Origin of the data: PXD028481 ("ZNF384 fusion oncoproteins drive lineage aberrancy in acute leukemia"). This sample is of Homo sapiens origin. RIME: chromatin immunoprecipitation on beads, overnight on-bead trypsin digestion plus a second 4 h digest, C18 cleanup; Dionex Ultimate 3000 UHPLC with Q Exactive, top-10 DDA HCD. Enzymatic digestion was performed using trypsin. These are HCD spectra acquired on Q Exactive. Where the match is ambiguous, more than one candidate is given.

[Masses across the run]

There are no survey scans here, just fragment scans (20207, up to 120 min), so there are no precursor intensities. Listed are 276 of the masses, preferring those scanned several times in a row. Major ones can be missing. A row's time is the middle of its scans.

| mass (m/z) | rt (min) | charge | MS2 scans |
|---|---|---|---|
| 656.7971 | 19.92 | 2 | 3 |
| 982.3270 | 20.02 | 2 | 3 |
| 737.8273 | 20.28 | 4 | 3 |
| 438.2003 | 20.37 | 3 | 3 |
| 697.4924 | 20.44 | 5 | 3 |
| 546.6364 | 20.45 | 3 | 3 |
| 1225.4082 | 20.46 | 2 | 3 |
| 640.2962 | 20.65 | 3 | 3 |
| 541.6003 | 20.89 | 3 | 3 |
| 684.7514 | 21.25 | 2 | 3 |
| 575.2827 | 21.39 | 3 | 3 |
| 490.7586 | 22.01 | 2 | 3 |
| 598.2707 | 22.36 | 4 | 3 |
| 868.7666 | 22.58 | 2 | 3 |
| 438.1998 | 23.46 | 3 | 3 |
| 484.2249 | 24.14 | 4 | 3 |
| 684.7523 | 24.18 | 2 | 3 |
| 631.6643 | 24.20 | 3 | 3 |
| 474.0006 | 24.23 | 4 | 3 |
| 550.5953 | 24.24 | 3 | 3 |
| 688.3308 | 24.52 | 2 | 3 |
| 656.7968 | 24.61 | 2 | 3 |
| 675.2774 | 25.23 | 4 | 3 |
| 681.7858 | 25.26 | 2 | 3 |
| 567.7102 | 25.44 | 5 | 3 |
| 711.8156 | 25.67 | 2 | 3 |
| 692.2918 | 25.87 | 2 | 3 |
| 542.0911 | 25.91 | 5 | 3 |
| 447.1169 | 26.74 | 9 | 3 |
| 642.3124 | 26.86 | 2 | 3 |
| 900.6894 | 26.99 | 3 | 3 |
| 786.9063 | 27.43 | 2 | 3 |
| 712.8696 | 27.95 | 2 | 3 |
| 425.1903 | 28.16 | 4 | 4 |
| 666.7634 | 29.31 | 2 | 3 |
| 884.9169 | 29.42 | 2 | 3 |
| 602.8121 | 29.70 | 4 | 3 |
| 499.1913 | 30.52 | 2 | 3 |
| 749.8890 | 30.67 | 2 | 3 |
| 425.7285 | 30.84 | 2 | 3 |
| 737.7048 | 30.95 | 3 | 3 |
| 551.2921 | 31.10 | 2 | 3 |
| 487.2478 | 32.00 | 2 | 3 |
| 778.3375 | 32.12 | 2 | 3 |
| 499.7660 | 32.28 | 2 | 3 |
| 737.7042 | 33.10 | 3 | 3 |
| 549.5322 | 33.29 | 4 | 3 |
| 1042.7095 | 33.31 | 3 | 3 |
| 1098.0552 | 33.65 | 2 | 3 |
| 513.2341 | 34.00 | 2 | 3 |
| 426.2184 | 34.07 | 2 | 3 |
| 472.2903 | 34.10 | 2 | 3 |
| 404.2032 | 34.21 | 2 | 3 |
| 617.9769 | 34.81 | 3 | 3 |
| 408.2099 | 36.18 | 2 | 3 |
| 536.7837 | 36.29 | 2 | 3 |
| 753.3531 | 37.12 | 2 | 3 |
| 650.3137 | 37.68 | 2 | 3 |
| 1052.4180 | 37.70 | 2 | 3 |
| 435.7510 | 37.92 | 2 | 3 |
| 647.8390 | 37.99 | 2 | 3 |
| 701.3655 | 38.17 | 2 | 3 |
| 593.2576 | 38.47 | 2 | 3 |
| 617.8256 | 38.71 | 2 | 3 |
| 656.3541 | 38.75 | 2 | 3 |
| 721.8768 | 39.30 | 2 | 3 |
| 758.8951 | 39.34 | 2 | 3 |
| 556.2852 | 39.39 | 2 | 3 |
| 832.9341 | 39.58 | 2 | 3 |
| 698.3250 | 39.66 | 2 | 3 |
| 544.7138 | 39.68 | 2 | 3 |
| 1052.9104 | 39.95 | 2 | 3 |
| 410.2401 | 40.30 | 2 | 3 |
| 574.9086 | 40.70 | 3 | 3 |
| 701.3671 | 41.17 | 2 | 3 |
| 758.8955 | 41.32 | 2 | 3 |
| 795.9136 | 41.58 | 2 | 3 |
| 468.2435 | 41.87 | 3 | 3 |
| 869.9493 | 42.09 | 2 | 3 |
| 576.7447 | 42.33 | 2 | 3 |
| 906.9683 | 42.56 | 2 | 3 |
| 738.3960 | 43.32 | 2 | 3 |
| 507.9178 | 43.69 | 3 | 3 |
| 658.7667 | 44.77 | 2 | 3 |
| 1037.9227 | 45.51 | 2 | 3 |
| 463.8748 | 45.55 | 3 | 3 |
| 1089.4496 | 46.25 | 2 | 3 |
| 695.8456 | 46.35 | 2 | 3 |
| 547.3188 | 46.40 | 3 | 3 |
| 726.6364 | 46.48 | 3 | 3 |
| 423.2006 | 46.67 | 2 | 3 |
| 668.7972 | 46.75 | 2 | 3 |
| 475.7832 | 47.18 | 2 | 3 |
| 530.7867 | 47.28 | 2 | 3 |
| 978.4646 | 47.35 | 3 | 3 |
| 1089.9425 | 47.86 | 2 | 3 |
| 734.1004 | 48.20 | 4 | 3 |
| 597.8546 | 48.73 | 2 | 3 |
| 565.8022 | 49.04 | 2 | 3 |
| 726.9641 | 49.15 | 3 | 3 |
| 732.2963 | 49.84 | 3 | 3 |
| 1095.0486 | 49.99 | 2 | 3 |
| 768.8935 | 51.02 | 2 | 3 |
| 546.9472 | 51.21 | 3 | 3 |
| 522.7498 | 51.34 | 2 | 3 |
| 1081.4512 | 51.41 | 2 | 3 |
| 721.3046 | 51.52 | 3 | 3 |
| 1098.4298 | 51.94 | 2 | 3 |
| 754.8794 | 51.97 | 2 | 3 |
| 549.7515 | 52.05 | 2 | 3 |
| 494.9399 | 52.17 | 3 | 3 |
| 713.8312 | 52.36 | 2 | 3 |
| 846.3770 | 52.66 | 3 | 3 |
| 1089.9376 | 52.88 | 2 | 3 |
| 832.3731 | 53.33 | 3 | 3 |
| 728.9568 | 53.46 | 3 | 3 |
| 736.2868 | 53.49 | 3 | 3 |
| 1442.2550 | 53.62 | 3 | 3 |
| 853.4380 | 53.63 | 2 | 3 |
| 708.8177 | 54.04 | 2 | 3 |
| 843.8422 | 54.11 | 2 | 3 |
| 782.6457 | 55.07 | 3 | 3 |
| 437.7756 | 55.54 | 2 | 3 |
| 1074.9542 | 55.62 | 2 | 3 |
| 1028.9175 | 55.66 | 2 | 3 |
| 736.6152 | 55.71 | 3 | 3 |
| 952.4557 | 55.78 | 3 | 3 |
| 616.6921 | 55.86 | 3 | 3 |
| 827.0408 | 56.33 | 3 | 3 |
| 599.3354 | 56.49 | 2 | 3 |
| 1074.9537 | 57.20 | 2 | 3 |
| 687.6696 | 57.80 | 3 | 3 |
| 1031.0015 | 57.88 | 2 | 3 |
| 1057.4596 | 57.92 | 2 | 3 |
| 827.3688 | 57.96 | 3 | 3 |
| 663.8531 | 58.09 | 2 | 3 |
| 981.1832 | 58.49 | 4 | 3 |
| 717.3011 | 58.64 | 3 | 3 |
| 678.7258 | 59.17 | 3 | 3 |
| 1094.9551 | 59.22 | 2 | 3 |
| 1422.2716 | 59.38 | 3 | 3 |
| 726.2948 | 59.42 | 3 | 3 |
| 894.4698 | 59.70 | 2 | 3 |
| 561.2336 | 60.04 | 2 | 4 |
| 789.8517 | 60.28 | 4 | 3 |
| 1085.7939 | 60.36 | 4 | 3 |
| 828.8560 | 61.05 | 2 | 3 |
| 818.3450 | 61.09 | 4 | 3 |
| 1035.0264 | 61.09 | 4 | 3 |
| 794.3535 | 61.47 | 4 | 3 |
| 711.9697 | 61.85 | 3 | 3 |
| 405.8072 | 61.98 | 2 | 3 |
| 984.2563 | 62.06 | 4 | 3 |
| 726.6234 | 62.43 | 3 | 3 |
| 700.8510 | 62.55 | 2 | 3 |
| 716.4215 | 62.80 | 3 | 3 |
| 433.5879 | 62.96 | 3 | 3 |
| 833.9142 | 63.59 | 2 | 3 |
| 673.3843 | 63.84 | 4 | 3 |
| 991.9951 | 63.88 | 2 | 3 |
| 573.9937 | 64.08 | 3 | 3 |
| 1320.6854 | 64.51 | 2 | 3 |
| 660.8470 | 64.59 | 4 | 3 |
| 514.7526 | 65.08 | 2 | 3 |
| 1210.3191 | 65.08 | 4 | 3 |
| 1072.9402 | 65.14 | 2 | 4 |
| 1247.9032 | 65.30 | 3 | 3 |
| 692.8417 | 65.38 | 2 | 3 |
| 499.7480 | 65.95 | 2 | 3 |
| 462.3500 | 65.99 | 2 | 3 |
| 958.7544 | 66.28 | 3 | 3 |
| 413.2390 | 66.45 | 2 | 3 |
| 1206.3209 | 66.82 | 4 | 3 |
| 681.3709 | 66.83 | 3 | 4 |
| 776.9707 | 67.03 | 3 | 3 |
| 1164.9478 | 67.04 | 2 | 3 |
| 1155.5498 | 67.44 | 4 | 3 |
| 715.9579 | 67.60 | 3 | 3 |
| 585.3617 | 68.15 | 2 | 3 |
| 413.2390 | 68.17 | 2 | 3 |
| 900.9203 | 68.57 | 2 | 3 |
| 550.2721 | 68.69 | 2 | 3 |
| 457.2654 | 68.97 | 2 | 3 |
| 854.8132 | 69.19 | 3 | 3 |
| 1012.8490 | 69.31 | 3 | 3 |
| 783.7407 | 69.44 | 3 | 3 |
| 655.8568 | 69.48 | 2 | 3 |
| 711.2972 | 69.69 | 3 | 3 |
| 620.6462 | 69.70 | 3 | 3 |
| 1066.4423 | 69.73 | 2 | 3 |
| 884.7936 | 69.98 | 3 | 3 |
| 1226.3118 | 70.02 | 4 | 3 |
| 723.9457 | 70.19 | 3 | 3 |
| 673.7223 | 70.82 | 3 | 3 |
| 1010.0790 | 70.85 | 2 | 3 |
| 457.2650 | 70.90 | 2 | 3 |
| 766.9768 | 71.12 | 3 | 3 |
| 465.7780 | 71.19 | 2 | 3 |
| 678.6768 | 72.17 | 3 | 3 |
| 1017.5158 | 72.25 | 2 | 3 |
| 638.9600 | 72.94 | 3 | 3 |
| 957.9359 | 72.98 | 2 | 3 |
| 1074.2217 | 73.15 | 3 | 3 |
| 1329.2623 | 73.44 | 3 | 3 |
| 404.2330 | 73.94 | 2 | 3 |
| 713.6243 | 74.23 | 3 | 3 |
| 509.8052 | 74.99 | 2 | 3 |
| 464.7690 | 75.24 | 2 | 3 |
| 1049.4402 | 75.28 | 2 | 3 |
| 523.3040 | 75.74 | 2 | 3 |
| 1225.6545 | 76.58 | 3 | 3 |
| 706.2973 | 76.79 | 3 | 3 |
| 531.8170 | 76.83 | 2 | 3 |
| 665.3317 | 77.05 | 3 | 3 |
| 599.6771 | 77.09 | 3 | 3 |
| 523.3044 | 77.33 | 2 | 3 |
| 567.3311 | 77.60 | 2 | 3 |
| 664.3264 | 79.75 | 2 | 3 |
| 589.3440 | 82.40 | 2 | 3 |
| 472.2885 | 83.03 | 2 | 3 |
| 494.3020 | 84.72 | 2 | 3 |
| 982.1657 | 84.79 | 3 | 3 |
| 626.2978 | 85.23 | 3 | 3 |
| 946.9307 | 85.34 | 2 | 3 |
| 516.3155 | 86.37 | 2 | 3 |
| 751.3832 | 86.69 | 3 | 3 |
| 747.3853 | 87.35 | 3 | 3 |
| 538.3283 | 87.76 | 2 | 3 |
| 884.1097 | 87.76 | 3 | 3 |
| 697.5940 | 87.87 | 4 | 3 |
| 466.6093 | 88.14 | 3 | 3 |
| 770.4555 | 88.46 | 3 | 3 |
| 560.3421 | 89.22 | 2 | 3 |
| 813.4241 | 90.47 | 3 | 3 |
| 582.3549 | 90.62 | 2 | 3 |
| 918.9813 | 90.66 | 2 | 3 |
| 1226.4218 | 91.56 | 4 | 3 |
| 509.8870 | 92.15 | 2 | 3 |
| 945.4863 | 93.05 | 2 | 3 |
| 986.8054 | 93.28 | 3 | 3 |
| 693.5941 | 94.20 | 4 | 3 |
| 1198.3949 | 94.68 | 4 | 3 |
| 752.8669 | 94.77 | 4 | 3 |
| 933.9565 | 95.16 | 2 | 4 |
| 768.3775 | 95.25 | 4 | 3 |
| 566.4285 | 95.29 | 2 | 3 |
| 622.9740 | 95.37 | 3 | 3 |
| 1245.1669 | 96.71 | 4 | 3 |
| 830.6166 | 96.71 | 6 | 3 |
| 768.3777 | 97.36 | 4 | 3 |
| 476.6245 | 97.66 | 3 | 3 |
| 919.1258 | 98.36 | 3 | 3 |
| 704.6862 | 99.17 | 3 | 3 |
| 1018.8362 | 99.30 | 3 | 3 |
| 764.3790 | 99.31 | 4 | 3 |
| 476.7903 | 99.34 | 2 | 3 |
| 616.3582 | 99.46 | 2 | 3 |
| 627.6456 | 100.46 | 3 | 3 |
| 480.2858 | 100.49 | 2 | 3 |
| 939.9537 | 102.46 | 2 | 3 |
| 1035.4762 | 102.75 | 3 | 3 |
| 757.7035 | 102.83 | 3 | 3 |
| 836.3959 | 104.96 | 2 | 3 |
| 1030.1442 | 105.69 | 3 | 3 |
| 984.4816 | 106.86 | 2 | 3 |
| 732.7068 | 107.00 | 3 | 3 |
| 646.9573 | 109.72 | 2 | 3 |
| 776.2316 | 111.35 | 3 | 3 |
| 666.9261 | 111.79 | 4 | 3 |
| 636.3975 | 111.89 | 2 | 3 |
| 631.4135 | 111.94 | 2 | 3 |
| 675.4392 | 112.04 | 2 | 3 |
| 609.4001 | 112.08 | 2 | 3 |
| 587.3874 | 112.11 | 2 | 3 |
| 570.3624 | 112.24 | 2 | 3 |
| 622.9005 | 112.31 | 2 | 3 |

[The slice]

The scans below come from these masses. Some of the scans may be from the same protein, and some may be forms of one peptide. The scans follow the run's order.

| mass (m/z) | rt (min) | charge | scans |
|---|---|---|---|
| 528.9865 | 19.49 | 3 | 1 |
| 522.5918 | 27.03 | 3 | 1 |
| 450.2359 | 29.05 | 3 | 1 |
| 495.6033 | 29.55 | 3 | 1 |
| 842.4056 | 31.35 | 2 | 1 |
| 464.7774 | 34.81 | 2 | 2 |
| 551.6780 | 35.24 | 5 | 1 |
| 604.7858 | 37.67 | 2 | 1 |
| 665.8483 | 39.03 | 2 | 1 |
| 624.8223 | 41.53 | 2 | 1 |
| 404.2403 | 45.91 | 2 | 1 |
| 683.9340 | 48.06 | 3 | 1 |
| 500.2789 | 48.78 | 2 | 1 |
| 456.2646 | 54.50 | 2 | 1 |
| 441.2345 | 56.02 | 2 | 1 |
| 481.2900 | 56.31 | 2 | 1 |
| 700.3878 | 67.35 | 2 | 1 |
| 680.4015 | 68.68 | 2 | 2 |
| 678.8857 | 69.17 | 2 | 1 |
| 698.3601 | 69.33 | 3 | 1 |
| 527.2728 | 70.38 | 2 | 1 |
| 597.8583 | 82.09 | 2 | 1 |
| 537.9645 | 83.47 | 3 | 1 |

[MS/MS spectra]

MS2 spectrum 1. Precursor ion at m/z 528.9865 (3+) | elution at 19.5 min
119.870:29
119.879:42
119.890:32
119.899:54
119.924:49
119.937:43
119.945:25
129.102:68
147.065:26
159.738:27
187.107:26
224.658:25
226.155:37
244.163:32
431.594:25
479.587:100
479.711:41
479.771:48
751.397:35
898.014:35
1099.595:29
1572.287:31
Likeliest peptide: no confident match

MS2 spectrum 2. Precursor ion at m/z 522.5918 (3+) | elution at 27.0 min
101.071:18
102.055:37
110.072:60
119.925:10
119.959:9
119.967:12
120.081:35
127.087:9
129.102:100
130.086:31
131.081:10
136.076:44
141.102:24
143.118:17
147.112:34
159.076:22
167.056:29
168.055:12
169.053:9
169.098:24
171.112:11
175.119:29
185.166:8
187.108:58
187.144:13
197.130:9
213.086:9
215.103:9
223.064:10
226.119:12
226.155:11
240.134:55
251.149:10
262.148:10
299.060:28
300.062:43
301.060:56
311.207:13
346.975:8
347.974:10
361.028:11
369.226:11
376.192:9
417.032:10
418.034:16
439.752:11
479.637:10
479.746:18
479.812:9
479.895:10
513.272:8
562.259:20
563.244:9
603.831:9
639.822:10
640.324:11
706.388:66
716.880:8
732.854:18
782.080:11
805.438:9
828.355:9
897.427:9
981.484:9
Likeliest peptide: TGENLRPQN[+0.9840]GSTYK
Match confidence: uncertain, 50%
Not ruled out: TGEN[+0.9840]LRPQNGSTYK [outside chance, 10%]; TGENLRPQ[+0.9840]NGSTYK [outside chance, 5%]
From: Zinc finger protein castor homolog 1 (CASZ1, Q86V15), if the peptide is right
Matched peaks (best match): 101.071 imm(Q), 102.055 imm(E), 129.102 y1-H2O, 130.086 y1-NH3, 131.081 a2, 136.076 imm(Y), 147.112 y1, 159.076 b2, 376.192 b7-NH3(2+), 639.822 y11(2+), 640.324 y11(2+) iso1, 732.854 y13(2+)

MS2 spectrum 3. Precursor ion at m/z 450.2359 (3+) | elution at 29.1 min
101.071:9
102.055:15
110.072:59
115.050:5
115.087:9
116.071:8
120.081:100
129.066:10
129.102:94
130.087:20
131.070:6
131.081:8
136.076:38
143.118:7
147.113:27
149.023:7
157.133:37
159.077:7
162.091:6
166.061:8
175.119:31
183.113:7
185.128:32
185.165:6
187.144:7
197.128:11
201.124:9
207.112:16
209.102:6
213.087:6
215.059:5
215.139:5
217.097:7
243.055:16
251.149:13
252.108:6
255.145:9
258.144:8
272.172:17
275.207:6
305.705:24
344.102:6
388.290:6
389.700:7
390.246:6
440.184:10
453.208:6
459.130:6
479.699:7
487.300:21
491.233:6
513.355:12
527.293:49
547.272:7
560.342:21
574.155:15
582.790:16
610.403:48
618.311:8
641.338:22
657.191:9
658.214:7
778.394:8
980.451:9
Likeliest peptide: LAALSDHNPSAPR
Match confidence: secure, 99%
From: Claspin (CLSPN, Q9HAW4)
Matched peaks: 110.072 imm(H), 157.133 a2, 175.119 y1, 185.128 b2, 207.112 y4-NH3(2+), 255.145 y2-NH3, 272.172 y2, 389.700 y7(2+), 453.208 int LSDH, 527.293 y5, 547.272 y10(2+), 582.790 y11(2+), 618.311 y12(2+), 641.338 y6, 778.394 y7, 980.451 y9

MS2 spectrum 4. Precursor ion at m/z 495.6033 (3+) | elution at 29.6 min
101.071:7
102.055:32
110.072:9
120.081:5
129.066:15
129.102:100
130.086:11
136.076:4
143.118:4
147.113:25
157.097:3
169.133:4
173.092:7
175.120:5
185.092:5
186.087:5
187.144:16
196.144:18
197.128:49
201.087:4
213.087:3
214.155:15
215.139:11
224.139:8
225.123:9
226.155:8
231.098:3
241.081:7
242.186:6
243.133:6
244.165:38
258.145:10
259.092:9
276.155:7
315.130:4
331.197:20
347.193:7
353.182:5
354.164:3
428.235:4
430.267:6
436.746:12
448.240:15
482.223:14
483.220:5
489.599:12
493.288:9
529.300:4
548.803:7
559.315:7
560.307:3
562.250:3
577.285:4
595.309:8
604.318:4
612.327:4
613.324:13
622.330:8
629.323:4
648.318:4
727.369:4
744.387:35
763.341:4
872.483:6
Likeliest peptide: QIEELKGQEVSPK
Match confidence: secure, 99%
From: Ubiquitin carboxyl-terminal hydrolase isozyme L1 (UCHL1, P09936)
Matched peaks: 101.071 a1, 102.055 imm(E), 129.102 y1-H2O, 130.086 y1-NH3, 147.113 y1, 157.097 y3-H2O(2+), 185.092 int SP, 186.087 int GQ, 214.155 a2, 215.139 int IE-CO, 224.139 b2-H2O, 225.123 b2-NH3, 226.155 y2-H2O, 231.098 int EE-CO, 241.081 int EE-H2O, 242.186 int LK, 243.133 int IE, 244.165 y2, 259.092 int EE, 315.130 int GQE, 331.197 y3, 353.182 b3-H2O, 354.164 b3-NH3, 428.235 y8-NH3(2+), 430.267 y4, 436.746 y8(2+), 482.223 b4-H2O, 489.599 parent-H2O(3+), 493.288 y9(2+), 548.803 y10-H2O(2+), 595.309 b5-H2O, 613.324 b5, 622.330 y11(2+), 727.369 y7-NH3, 744.387 y7, 872.483 y8

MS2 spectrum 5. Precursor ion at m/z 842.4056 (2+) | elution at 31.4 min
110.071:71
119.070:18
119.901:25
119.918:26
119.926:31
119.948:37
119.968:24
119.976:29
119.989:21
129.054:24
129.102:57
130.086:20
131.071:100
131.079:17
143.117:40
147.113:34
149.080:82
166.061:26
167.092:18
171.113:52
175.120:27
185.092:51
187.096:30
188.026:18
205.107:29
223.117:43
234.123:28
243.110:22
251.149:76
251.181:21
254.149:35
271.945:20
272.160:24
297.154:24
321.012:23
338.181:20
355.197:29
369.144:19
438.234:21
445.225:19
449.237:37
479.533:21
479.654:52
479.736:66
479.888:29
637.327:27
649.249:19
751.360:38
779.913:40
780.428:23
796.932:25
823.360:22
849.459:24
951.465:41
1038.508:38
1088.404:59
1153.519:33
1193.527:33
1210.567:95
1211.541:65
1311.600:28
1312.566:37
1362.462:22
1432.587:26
Likeliest peptide: GLTTTGN[+0.9840]SSLNSTSNTK
Match confidence: secure, 98%
From: Zinc finger RNA-binding protein (ZFR, Q96KR1)
Matched peaks: 129.102 y1-H2O, 130.086 y1-NH3, 143.117 a2, 147.113 y1, 171.113 b2, 254.149 b3-H2O, 272.160 b3, 355.197 b4-H2O, 449.237 y4, 637.327 y6, 751.360 y7, 951.465 y9, 1038.508 y10, 1153.519 y11, 1193.527 y12-NH3, 1210.567 y12, 1311.600 y13

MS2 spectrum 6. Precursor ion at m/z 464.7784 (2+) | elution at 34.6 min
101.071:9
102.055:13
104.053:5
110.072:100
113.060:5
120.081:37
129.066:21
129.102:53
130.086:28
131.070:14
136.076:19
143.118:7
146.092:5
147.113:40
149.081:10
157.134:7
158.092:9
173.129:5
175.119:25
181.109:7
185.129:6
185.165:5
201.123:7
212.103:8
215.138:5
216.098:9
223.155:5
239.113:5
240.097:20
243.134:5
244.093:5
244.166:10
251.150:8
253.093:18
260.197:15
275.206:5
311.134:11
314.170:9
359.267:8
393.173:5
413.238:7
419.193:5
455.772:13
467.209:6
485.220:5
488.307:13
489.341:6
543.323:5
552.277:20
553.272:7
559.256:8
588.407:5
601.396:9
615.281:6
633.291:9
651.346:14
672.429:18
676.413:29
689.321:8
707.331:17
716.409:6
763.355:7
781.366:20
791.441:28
Likeliest peptide: QQALEVIK
Match confidence: secure, 99%
From: Ribosome maturation protein SBDS (SBDS, Q9Y3A5)
Matched peaks: 101.071 a1, 102.055 imm(E), 129.102 y1-H2O, 130.086 y1-NH3, 147.113 y1, 239.113 b2-H2O, 240.097 b2-NH3, 260.197 y2, 311.134 b3-NH3, 314.170 int ALE, 359.267 y3, 413.238 int ALEV, 455.772 parent-H2O(2+), 488.307 y4, 552.277 b5-H2O, 601.396 y5, 651.346 b6-H2O, 672.429 y6

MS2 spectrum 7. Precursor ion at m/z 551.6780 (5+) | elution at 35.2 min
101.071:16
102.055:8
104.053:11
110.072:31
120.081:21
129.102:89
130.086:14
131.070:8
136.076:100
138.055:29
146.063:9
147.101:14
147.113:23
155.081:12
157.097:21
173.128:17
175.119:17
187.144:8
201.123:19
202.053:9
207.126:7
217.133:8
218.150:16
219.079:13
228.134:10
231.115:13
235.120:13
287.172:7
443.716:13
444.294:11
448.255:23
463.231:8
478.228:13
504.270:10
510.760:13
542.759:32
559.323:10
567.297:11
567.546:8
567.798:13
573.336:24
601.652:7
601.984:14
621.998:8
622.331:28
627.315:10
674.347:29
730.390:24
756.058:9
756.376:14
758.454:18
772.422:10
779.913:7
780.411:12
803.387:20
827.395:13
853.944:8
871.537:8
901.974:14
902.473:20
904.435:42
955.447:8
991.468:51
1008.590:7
Likeliest peptide: GVAM[+15.9949]NPVEHPFGGGN[+0.9840]HQHIGKPSTIR
Match confidence: uncertain, 55%
Not ruled out: GVAM[+15.9949]N[+0.9840]PVEHPFGGGNHQHIGKPSTIR [outside chance, 20%]; GVAM[+15.9949]NPVEHPFGGGNHQ[+0.9840]HIGKPSTIR [outside chance, 10%]; GVAM[+15.9949]NPVEHPFGGGNHQHIGKPSTIR isolated at M+1 [outside chance, 5%]
From: Large ribosomal subunit protein uL2 (RPL8, P62917)
Matched peaks (best match): 101.071 imm(Q), 102.055 imm(E), 104.053 imm(M), 110.072 imm(H), 120.081 imm(F), 129.102 a2, 157.097 b2, 175.119 y1, 228.134 b3, 287.172 y5(2+), 463.231 int PVEH, 573.336 y5, 601.984 y17(3+), 756.058 y21(3+), 758.454 y7, 780.411 y15(2+), 853.944 y16(2+), 871.537 y8, 902.473 y17(2+), 1008.590 y9

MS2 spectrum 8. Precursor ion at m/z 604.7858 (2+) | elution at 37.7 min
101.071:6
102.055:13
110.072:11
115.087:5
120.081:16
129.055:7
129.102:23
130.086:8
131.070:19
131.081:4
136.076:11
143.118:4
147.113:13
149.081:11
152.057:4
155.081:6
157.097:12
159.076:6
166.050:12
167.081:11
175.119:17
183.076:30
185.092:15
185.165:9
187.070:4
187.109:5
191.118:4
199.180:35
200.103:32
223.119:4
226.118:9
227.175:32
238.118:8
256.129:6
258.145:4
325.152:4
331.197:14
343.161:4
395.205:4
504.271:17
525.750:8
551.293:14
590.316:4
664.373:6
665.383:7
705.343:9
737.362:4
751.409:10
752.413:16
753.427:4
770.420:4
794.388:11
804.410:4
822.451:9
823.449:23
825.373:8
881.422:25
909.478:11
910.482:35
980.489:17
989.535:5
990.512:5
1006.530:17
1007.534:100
Likeliest peptide: ASPQSEFMPSK
Match confidence: probable, 90%
From: Anillin (ANLN, Q9NQW6)
Matched peaks: 101.071 imm(Q), 102.055 imm(E), 120.081 imm(F), 129.102 y1-H2O, 130.086 y1-NH3, 131.081 a2, 147.113 y1, 159.076 b2, 238.118 b3-H2O, 256.129 b3, 331.197 y3, 525.750 y9(2+), 825.373 y7

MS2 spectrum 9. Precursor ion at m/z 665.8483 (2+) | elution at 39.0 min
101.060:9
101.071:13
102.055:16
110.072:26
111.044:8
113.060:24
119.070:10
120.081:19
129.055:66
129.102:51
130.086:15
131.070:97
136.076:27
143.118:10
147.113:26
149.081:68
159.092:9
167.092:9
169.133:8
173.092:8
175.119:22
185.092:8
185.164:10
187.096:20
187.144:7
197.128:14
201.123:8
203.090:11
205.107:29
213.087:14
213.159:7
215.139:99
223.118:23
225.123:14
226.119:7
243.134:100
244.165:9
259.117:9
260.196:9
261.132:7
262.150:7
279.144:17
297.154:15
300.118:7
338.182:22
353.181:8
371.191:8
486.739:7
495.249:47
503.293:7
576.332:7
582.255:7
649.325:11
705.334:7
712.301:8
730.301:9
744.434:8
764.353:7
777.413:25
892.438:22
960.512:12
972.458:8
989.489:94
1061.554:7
Likeliest peptide: ELVPDSNSTQLK
Match confidence: secure, 99%
From: Zinc finger protein 521 (ZNF521, Q96K83)
Matched peaks: 101.071 imm(Q), 102.055 a1, 129.102 y1-H2O, 130.086 y1-NH3, 147.113 y1, 215.139 a2, 225.123 b2-H2O, 243.134 b2, 260.196 y2, 300.118 int PDS, 486.739 y9-NH3(2+), 495.249 y9(2+), 576.332 y5, 777.413 y7, 892.438 y8, 972.458 y9-NH3, 989.489 y9

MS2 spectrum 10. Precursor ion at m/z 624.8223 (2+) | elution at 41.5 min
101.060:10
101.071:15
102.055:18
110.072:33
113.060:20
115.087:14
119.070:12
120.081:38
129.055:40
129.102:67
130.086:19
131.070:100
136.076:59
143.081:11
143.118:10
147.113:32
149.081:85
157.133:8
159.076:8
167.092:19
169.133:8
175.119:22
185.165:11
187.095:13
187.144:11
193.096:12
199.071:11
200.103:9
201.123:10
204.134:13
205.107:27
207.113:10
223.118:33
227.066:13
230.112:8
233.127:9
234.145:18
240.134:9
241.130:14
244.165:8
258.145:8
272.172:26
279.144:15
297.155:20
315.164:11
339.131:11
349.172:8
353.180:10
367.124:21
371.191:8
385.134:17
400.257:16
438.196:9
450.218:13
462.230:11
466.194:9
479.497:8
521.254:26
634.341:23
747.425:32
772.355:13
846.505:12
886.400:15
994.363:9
Likeliest peptide: EDGTVLLATDSK
Match confidence: secure, 99%
From: Nuclear receptor subfamily 2 group C member 2 (NR2C2, P49116)
Matched peaks: 102.055 a1, 129.102 y1-H2O, 130.086 y1-NH3, 147.113 y1, 227.066 b2-H2O, 234.145 y2, 349.172 y3, 385.134 b4-H2O, 450.218 y4, 521.254 y5, 634.341 y6, 747.425 y7

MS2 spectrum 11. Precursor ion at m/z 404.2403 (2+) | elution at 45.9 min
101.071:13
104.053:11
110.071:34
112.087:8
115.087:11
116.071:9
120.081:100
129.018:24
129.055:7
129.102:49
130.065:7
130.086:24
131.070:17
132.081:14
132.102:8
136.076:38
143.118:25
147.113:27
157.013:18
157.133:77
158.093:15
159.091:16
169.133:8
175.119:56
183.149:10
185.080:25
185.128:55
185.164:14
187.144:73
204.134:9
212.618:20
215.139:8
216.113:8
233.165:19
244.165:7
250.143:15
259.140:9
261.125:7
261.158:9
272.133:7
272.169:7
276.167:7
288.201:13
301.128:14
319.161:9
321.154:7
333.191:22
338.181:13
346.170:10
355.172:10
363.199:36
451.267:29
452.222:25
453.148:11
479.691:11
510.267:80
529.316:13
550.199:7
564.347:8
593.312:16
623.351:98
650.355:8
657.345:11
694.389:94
Likeliest peptide: IALFSTR
Match confidence: secure, 99%
From: Histone-lysine N-methyltransferase SUV39H2 (SUV39H2, Q9H5I1)
Matched peaks: 112.087 imm(R-NH3), 120.081 imm(F), 157.133 a2, 158.093 y1-NH3, 175.119 y1, 185.128 b2, 233.165 int LF-CO, 259.140 y2-NH3, 261.158 int LF, 276.167 y2, 346.170 y3-NH3, 363.199 y3, 510.267 y4, 623.351 y5, 694.389 y6

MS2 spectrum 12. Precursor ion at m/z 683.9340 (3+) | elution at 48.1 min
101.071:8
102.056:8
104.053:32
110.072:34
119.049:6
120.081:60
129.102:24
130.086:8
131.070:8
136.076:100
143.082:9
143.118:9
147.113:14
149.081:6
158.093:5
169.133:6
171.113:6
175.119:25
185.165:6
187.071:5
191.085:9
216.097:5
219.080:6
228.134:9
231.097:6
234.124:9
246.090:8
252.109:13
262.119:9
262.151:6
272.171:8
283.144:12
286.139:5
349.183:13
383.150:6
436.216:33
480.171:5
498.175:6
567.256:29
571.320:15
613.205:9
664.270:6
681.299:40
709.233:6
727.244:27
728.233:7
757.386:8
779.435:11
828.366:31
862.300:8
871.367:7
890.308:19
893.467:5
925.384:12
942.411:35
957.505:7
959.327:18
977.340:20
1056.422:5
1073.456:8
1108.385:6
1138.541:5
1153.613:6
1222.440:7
Likeliest peptide: GGHMDDGGYSMNFNMSSSR
Match confidence: secure, 99%
From: RNA-binding motif protein, X chromosome (RBMX, P38159) (or a close relative)
Matched peaks: 104.053 imm(M), 110.072 imm(H), 120.081 imm(F), 136.076 imm(Y), 158.093 y1-NH3, 175.119 y1, 191.085 int SM-CO, 219.080 int SM, 234.124 int NF-CO, 246.090 int MN, 252.109 b3, 262.119 int NF, 262.151 y2, 349.183 y3, 383.150 b4, 436.216 y4, 480.171 b5-H2O, 498.175 b5, 567.256 y5, 613.205 b6, 664.270 y6-NH3, 681.299 y6, 709.233 b8-H2O, 727.244 b8, 828.366 y7, 890.308 b9, 925.384 y8-NH3, 942.411 y8, 959.327 b10-H2O, 977.340 b10, 1056.422 y9-NH3, 1073.456 y9, 1108.385 b11, 1222.440 b12

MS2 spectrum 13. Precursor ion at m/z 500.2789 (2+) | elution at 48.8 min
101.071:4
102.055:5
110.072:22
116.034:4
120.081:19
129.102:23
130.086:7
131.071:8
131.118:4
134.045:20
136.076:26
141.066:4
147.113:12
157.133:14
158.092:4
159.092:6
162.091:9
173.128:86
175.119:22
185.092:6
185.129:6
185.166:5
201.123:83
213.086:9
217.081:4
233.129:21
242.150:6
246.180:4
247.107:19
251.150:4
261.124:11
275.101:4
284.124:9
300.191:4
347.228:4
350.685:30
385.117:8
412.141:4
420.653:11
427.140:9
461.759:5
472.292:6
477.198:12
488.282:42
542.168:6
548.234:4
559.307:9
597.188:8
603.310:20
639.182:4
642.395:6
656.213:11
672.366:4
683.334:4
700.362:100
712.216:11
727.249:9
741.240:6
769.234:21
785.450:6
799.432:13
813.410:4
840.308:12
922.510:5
Likeliest peptide: SLVPDALER
Match confidence: secure, 99%
From: Serine racemase (SRR, Q9GZT4)
Matched peaks: 102.055 imm(E), 157.133 int AL-CO, 158.092 y1-NH3, 173.128 a2, 175.119 y1, 185.092 int PD-CO, 185.129 int AL, 201.123 b2, 213.086 int PD, 284.124 int PDA, 300.191 b3, 350.685 y6(2+), 488.282 y4, 603.310 y5, 683.334 y6-NH3, 700.362 y6, 799.432 y7

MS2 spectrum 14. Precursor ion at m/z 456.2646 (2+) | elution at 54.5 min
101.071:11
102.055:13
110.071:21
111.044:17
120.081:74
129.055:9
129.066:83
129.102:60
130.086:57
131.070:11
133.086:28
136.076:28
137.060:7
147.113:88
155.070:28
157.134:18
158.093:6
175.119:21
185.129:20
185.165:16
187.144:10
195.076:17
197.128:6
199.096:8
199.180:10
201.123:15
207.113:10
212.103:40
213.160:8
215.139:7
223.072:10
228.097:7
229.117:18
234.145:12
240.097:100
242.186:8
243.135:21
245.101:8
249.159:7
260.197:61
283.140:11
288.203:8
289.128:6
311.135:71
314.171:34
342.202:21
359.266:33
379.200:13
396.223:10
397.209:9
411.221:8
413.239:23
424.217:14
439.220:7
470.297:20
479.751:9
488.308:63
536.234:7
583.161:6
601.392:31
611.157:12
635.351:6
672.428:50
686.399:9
Relative to scan 6, this peptide measures about 17.03 Da lighter. The peaks in common include scan 6's y1, y2, y3, y4, y5 and y6.
Likeliest peptide: [-17.0265]-QQALEVIK
Match confidence: secure, 99%
From: Ribosome maturation protein SBDS (SBDS, Q9Y3A5)
Matched peaks: 101.071 imm(Q), 102.055 imm(E), 129.102 y1-H2O, 130.086 y1-NH3, 147.113 y1, 157.134 int AL-CO, 185.129 int AL, 185.165 int VI-CO, 201.123 int EV-CO, 212.103 a2, 213.160 int VI, 215.139 int LE-CO, 223.072 b2-NH3, 229.117 int EV, 240.097 b2, 242.186 y2-H2O, 243.135 int LE, 260.197 y2, 283.140 a3, 311.135 b3, 314.171 int ALE, 342.202 int LEV, 359.266 y3, 396.223 a4, 413.239 int ALEV, 424.217 b4, 470.297 y4-H2O, 488.308 y4, 536.234 b5-NH3, 601.392 y5, 672.428 y6

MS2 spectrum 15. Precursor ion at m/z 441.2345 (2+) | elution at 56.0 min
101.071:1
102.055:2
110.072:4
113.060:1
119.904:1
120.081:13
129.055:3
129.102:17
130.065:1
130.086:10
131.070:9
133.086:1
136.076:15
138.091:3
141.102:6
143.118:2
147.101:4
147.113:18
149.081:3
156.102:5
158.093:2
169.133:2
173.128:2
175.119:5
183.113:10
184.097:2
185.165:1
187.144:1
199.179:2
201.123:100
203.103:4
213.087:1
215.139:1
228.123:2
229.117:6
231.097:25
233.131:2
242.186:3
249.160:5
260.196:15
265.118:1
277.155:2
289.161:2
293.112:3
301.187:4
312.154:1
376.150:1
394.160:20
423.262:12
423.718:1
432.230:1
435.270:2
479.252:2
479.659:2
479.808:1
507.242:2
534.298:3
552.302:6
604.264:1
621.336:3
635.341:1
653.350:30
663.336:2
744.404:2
Likeliest peptide: DLTEYLK
Match confidence: secure, 99%
From: Sister chromatid cohesion protein PDS5 homolog B (PDS5B, Q9NTI5) (or a close relative)
Matched peaks: 102.055 imm(E), 129.102 y1-H2O, 130.086 y1-NH3, 136.076 imm(Y), 147.113 y1, 187.144 int LT-CO, 201.123 a2, 203.103 int TE-CO, 213.087 int TE-H2O, 215.139 int LT, 229.117 b2, 231.097 int TE, 242.186 y2-H2O, 249.160 int YL-CO, 260.196 y2, 265.118 int EY-CO, 277.155 int YL, 293.112 int EY, 312.154 b3-H2O, 376.150 int TEY-H2O, 394.160 int TEY, 423.262 y3, 432.230 parent-H2O(2+), 507.242 int LTEY, 552.302 y4, 604.264 b5-H2O, 635.341 y5-H2O, 653.350 y5

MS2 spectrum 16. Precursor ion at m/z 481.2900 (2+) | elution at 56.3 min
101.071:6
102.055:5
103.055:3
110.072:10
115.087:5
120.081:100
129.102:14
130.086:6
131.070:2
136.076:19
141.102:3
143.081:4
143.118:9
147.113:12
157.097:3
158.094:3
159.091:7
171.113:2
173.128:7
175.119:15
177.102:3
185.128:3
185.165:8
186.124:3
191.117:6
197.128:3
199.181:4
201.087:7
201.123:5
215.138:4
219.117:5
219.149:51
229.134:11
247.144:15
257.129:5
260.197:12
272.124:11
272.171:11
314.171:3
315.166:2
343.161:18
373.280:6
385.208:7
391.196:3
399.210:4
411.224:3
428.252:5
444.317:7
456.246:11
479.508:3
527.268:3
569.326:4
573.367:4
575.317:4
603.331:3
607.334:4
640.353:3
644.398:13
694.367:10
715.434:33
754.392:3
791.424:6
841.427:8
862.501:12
Likeliest peptide: VFAAEALLK
Match confidence: secure, 99%
From: Chromobox protein homolog 8 (CBX8, Q9HC52)
Matched peaks: 102.055 imm(E), 115.087 int AA-CO, 120.081 imm(F), 129.102 y1-H2O, 130.086 y1-NH3, 143.081 int AA, 147.113 y1, 185.128 int AL, 201.087 int AE, 219.149 a2, 229.134 b2-H2O, 247.144 b2, 260.197 y2, 272.124 int AAE, 314.171 int EAL, 343.161 int AAEA, 373.280 y3, 385.208 int AEAL, 444.317 y4, 644.398 y6, 715.434 y7, 862.501 y8

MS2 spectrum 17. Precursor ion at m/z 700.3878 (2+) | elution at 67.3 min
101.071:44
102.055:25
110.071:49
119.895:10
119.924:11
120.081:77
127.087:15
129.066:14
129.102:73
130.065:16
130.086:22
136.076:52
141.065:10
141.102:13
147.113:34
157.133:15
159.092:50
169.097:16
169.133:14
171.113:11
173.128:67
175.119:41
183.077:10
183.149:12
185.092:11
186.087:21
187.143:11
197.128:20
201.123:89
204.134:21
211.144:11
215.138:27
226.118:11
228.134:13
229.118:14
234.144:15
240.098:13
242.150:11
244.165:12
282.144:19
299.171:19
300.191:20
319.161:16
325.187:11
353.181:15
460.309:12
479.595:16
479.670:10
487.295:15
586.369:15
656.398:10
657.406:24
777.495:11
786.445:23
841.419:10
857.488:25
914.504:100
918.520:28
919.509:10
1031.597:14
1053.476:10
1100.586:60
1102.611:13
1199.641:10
Likeliest peptide: SLVWGAEAVQALR
Match confidence: secure, 99%
From: tRNA-splicing endonuclease subunit Sen34 (TSEN34, Q9BSV6)
Matched peaks: 101.071 imm(Q), 102.055 imm(E), 159.092 imm(W), 173.128 a2, 175.119 y1, 201.123 b2, 299.171 int AVQ, 300.191 b3, 487.295 y4, 586.369 y5, 657.406 y6, 786.445 y7, 857.488 y8, 914.504 y9, 1100.586 y10, 1199.641 y11

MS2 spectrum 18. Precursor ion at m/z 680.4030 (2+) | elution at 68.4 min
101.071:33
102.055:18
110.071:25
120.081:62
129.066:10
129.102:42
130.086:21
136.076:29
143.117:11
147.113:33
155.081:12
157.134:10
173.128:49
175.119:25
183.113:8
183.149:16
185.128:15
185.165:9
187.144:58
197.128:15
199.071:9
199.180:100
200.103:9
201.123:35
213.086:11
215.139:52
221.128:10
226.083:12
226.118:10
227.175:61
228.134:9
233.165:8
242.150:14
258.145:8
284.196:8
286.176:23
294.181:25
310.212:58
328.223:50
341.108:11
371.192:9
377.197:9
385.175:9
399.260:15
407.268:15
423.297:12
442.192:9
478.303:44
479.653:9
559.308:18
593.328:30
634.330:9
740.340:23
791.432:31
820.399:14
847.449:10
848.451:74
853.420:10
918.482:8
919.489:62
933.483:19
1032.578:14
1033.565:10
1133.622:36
Likeliest peptide: IITLAGPTN[+0.9840]AIFK
Match confidence: secure, 99%
From: Poly(rC)-binding protein 2 (PCBP2, Q15366)
Matched peaks: 101.071 int AG-CO, 120.081 imm(F), 129.066 int AG, 129.102 y1-H2O, 130.086 y1-NH3, 147.113 y1, 155.081 int GP, 157.134 int LA-CO, 185.128 int LA, 187.144 int IT-CO, 197.128 int IT-H2O, 199.180 a2, 215.139 int IT, 226.118 int AGP, 227.175 b2, 242.150 int LAG, 286.176 int TLA, 294.181 y2, 310.212 b3-H2O, 328.223 b3, 399.260 int ITLA, 407.268 y3, 423.297 b4-H2O, 478.303 y4, 593.328 y5, 791.432 y7, 848.451 y8, 919.489 y9, 1032.578 y10, 1133.622 y11

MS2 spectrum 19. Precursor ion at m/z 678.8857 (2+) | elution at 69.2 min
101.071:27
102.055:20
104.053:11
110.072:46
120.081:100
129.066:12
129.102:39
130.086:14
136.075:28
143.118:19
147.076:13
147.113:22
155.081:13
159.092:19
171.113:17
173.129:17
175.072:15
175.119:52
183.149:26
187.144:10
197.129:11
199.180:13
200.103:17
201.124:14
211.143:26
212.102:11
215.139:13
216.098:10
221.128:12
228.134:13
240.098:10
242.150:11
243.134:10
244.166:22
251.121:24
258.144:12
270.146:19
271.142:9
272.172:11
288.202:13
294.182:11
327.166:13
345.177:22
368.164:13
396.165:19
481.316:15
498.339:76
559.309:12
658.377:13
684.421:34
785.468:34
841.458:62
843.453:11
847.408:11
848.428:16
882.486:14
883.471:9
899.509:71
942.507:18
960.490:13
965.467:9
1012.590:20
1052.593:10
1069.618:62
Likeliest peptide: SSIGLNTWPIIR
Match confidence: secure, 99%
From: Serine racemase (SRR, Q9GZT4)
Matched peaks: 147.076 a2, 159.092 imm(W), 175.072 b2, 175.119 y1, 258.144 int SIG, 270.146 b3-H2O, 288.202 y2, 327.166 b4-H2O, 345.177 b4, 481.316 y4-NH3, 498.339 y4, 684.421 y5, 785.468 y6, 882.486 y7-NH3, 899.509 y7, 1012.590 y8, 1052.593 y9-NH3, 1069.618 y9

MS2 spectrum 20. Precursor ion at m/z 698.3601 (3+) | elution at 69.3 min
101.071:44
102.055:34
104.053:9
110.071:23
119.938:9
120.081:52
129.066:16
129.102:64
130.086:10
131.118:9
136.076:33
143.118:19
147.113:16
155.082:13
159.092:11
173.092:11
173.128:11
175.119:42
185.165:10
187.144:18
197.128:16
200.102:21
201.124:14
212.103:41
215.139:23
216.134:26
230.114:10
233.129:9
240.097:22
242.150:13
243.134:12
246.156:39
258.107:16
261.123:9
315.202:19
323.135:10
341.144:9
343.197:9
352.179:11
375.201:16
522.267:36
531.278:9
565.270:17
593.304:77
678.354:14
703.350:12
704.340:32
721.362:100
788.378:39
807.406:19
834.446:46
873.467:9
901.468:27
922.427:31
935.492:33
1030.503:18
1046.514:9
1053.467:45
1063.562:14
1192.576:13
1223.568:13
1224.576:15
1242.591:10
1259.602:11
Likeliest peptide: TASPKSMPKDAQM[+15.9949]MAQILK isolated at M+1
Match confidence: outside chance, 20%
Not ruled out: TASPKSMPKDAQMM[+15.9949]AQILK isolated at M+1 [outside chance, 20%]
From: Transcription initiation factor TFIID subunit 9 (TAF9, Q16594), if the peptide is right
Matched peaks (best match): 101.071 imm(Q), 104.053 imm(M), 129.102 y1-H2O, 130.086 y1-NH3, 147.113 y1, 155.082 b2-H2O, 173.092 b2, 187.144 y3(2+), 352.179 b7(2+), 522.267 b10(2+), 703.350 b7, 1242.591 b12

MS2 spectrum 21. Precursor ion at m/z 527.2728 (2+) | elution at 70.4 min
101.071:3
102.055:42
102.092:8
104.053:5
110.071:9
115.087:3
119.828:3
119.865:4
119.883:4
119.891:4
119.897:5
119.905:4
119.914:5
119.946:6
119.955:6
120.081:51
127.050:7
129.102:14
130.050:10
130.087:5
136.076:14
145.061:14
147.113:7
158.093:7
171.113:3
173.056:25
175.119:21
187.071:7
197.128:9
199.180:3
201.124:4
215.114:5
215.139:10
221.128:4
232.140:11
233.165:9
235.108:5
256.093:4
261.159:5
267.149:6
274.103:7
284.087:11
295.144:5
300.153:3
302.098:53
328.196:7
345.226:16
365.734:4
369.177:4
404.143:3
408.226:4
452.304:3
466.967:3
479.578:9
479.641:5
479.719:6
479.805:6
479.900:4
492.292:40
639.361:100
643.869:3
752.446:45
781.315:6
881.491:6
Likeliest peptide: DGEIFFLGR
Match confidence: secure, 99%
From: Beta-alanine-activating enzyme (AASDH, Q4L235)
Matched peaks: 102.055 imm(E), 120.081 imm(F), 145.061 a2, 158.093 y1-NH3, 171.113 int LG, 173.056 b2, 175.119 y1, 187.071 int GE, 215.114 y2-NH3, 232.140 y2, 233.165 int IF-CO, 261.159 int IF, 267.149 int FF-CO, 274.103 a3, 284.087 b3-H2O, 295.144 int FF, 300.153 int GEI, 302.098 b3, 328.196 y3-NH3, 345.226 y3, 408.226 int IFF, 492.292 y4, 639.361 y5, 752.446 y6, 881.491 y7

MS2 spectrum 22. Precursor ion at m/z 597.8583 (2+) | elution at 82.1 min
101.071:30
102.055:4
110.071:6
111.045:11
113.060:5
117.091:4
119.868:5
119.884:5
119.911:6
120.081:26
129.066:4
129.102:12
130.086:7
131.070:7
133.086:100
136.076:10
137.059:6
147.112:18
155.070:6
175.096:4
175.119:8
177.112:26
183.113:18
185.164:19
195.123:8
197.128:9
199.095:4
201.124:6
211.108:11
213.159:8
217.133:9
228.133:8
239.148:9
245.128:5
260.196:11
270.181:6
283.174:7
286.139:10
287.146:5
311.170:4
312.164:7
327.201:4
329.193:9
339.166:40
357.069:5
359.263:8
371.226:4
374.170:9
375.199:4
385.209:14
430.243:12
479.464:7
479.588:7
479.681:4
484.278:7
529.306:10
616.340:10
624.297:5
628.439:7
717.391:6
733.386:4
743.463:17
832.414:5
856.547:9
Likeliest peptide: [-17.0265]-QVQIDGLVVLK
Match confidence: secure, 99%
From: Eukaryotic translation initiation factor 3 subunit H (EIF3H, O15372)
Matched peaks: 101.071 imm(Q), 129.102 y1-H2O, 130.086 y1-NH3, 147.112 y1, 183.113 a2, 211.108 b2, 260.196 y2, 270.181 int GLV, 286.139 int IDG, 311.170 a3, 339.166 b3, 359.263 y3, 385.209 int DGLV, 624.297 b6, 628.439 y6, 743.463 y7, 856.547 y8

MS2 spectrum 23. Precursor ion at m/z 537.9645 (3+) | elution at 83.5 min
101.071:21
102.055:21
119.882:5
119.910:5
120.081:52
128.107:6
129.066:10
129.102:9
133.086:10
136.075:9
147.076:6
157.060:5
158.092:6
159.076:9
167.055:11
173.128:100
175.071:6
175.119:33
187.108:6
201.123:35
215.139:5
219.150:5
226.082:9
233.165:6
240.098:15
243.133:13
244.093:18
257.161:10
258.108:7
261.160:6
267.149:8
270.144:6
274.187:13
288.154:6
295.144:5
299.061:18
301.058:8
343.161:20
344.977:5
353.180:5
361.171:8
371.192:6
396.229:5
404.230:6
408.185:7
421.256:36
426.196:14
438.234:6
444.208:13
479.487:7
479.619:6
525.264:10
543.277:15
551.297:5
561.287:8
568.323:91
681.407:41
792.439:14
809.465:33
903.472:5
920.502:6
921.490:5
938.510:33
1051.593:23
Likeliest peptide: TVSSSVIEQLFFVR
Match confidence: secure, 99%
From: COUP transcription factor 2 (NR2F2, P24468) (or a close relative)
Matched peaks: 101.071 imm(Q), 102.055 imm(E), 120.081 imm(F), 147.076 int SS-CO, 157.060 int SS-H2O, 158.092 y1-NH3, 173.128 a2, 175.071 int SS, 175.119 y1, 187.108 int VS, 201.123 b2, 215.139 int IE-CO, 233.165 int LF-CO, 240.098 int EQ-H2O, 243.133 int IE, 257.161 y2-NH3, 258.108 int EQ, 261.160 int LF, 267.149 int FF-CO, 270.144 b3-H2O, 274.187 y2, 288.154 b3, 295.144 int FF, 353.180 int IEQ-H2O, 361.171 int VSSS, 371.192 int IEQ, 404.230 y3-NH3, 421.256 y3, 444.208 b5-H2O, 543.277 b6-H2O, 551.297 y4-NH3, 561.287 b6, 568.323 y4, 681.407 y5, 792.439 y6-NH3, 809.465 y6, 920.502 y7-H2O, 921.490 y7-NH3, 938.510 y7, 1051.593 y8

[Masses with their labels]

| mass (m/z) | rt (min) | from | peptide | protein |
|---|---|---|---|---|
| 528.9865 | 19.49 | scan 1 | no label | - |
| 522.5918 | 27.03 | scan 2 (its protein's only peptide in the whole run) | TGENLRPQN[+0.9840]GSTYK (uncertain) | CASZ1, if the peptide is right (rests on one peptide) |
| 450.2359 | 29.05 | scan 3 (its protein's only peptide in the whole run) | LAALSDHNPSAPR | CLSPN (rests on one peptide) |
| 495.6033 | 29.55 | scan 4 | QIEELKGQEVSPK | UCHL1 |
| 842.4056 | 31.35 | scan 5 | GLTTTGN[+0.9840]SSLNSTSNTK | ZFR |
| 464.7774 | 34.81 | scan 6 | QQALEVIK | SBDS |
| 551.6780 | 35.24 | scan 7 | GVAM[+15.9949]NPVEHPFGGGN[+0.9840]HQHIGKPSTIR (modification uncertain) | RPL8 |
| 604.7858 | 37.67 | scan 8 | ASPQSEFMPSK | ANLN |
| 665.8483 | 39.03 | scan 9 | ELVPDSNSTQLK | ZNF521 |
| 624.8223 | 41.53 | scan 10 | EDGTVLLATDSK | NR2C2 |
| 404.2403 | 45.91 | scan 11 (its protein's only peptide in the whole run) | IALFSTR | SUV39H2 (rests on one peptide) |
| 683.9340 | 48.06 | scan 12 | GGHMDDGGYSMNFNMSSSR | RBMX (or a close relative) |
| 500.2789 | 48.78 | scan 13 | SLVPDALER | SRR |
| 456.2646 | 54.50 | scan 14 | [-17.0265]-QQALEVIK | SBDS |
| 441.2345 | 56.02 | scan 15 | DLTEYLK | PDS5B (or a close relative) |
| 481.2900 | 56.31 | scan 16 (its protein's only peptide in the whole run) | VFAAEALLK | CBX8 (rests on one peptide) |
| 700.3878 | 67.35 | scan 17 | SLVWGAEAVQALR | TSEN34 |
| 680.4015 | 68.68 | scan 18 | IITLAGPTN[+0.9840]AIFK | PCBP2 |
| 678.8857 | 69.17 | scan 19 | SSIGLNTWPIIR | SRR |
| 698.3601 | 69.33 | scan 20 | TASPKSMPKDAQM[+15.9949]MAQILK isolated at M+1 (only a guess) | TAF9, if the peptide is right |
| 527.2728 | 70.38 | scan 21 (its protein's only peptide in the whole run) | DGEIFFLGR | AASDH (rests on one peptide) |
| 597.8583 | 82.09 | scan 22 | [-17.0265]-QVQIDGLVVLK | EIF3H |
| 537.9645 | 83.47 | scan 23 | TVSSSVIEQLFFVR | NR2F2 (or a close relative) |

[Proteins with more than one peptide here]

- Scans 13 and 19: 2 peptides of Serine racemase (SRR, Q9GZT4). These scans cover residues 66-74 and 242-253 of its 340 residues.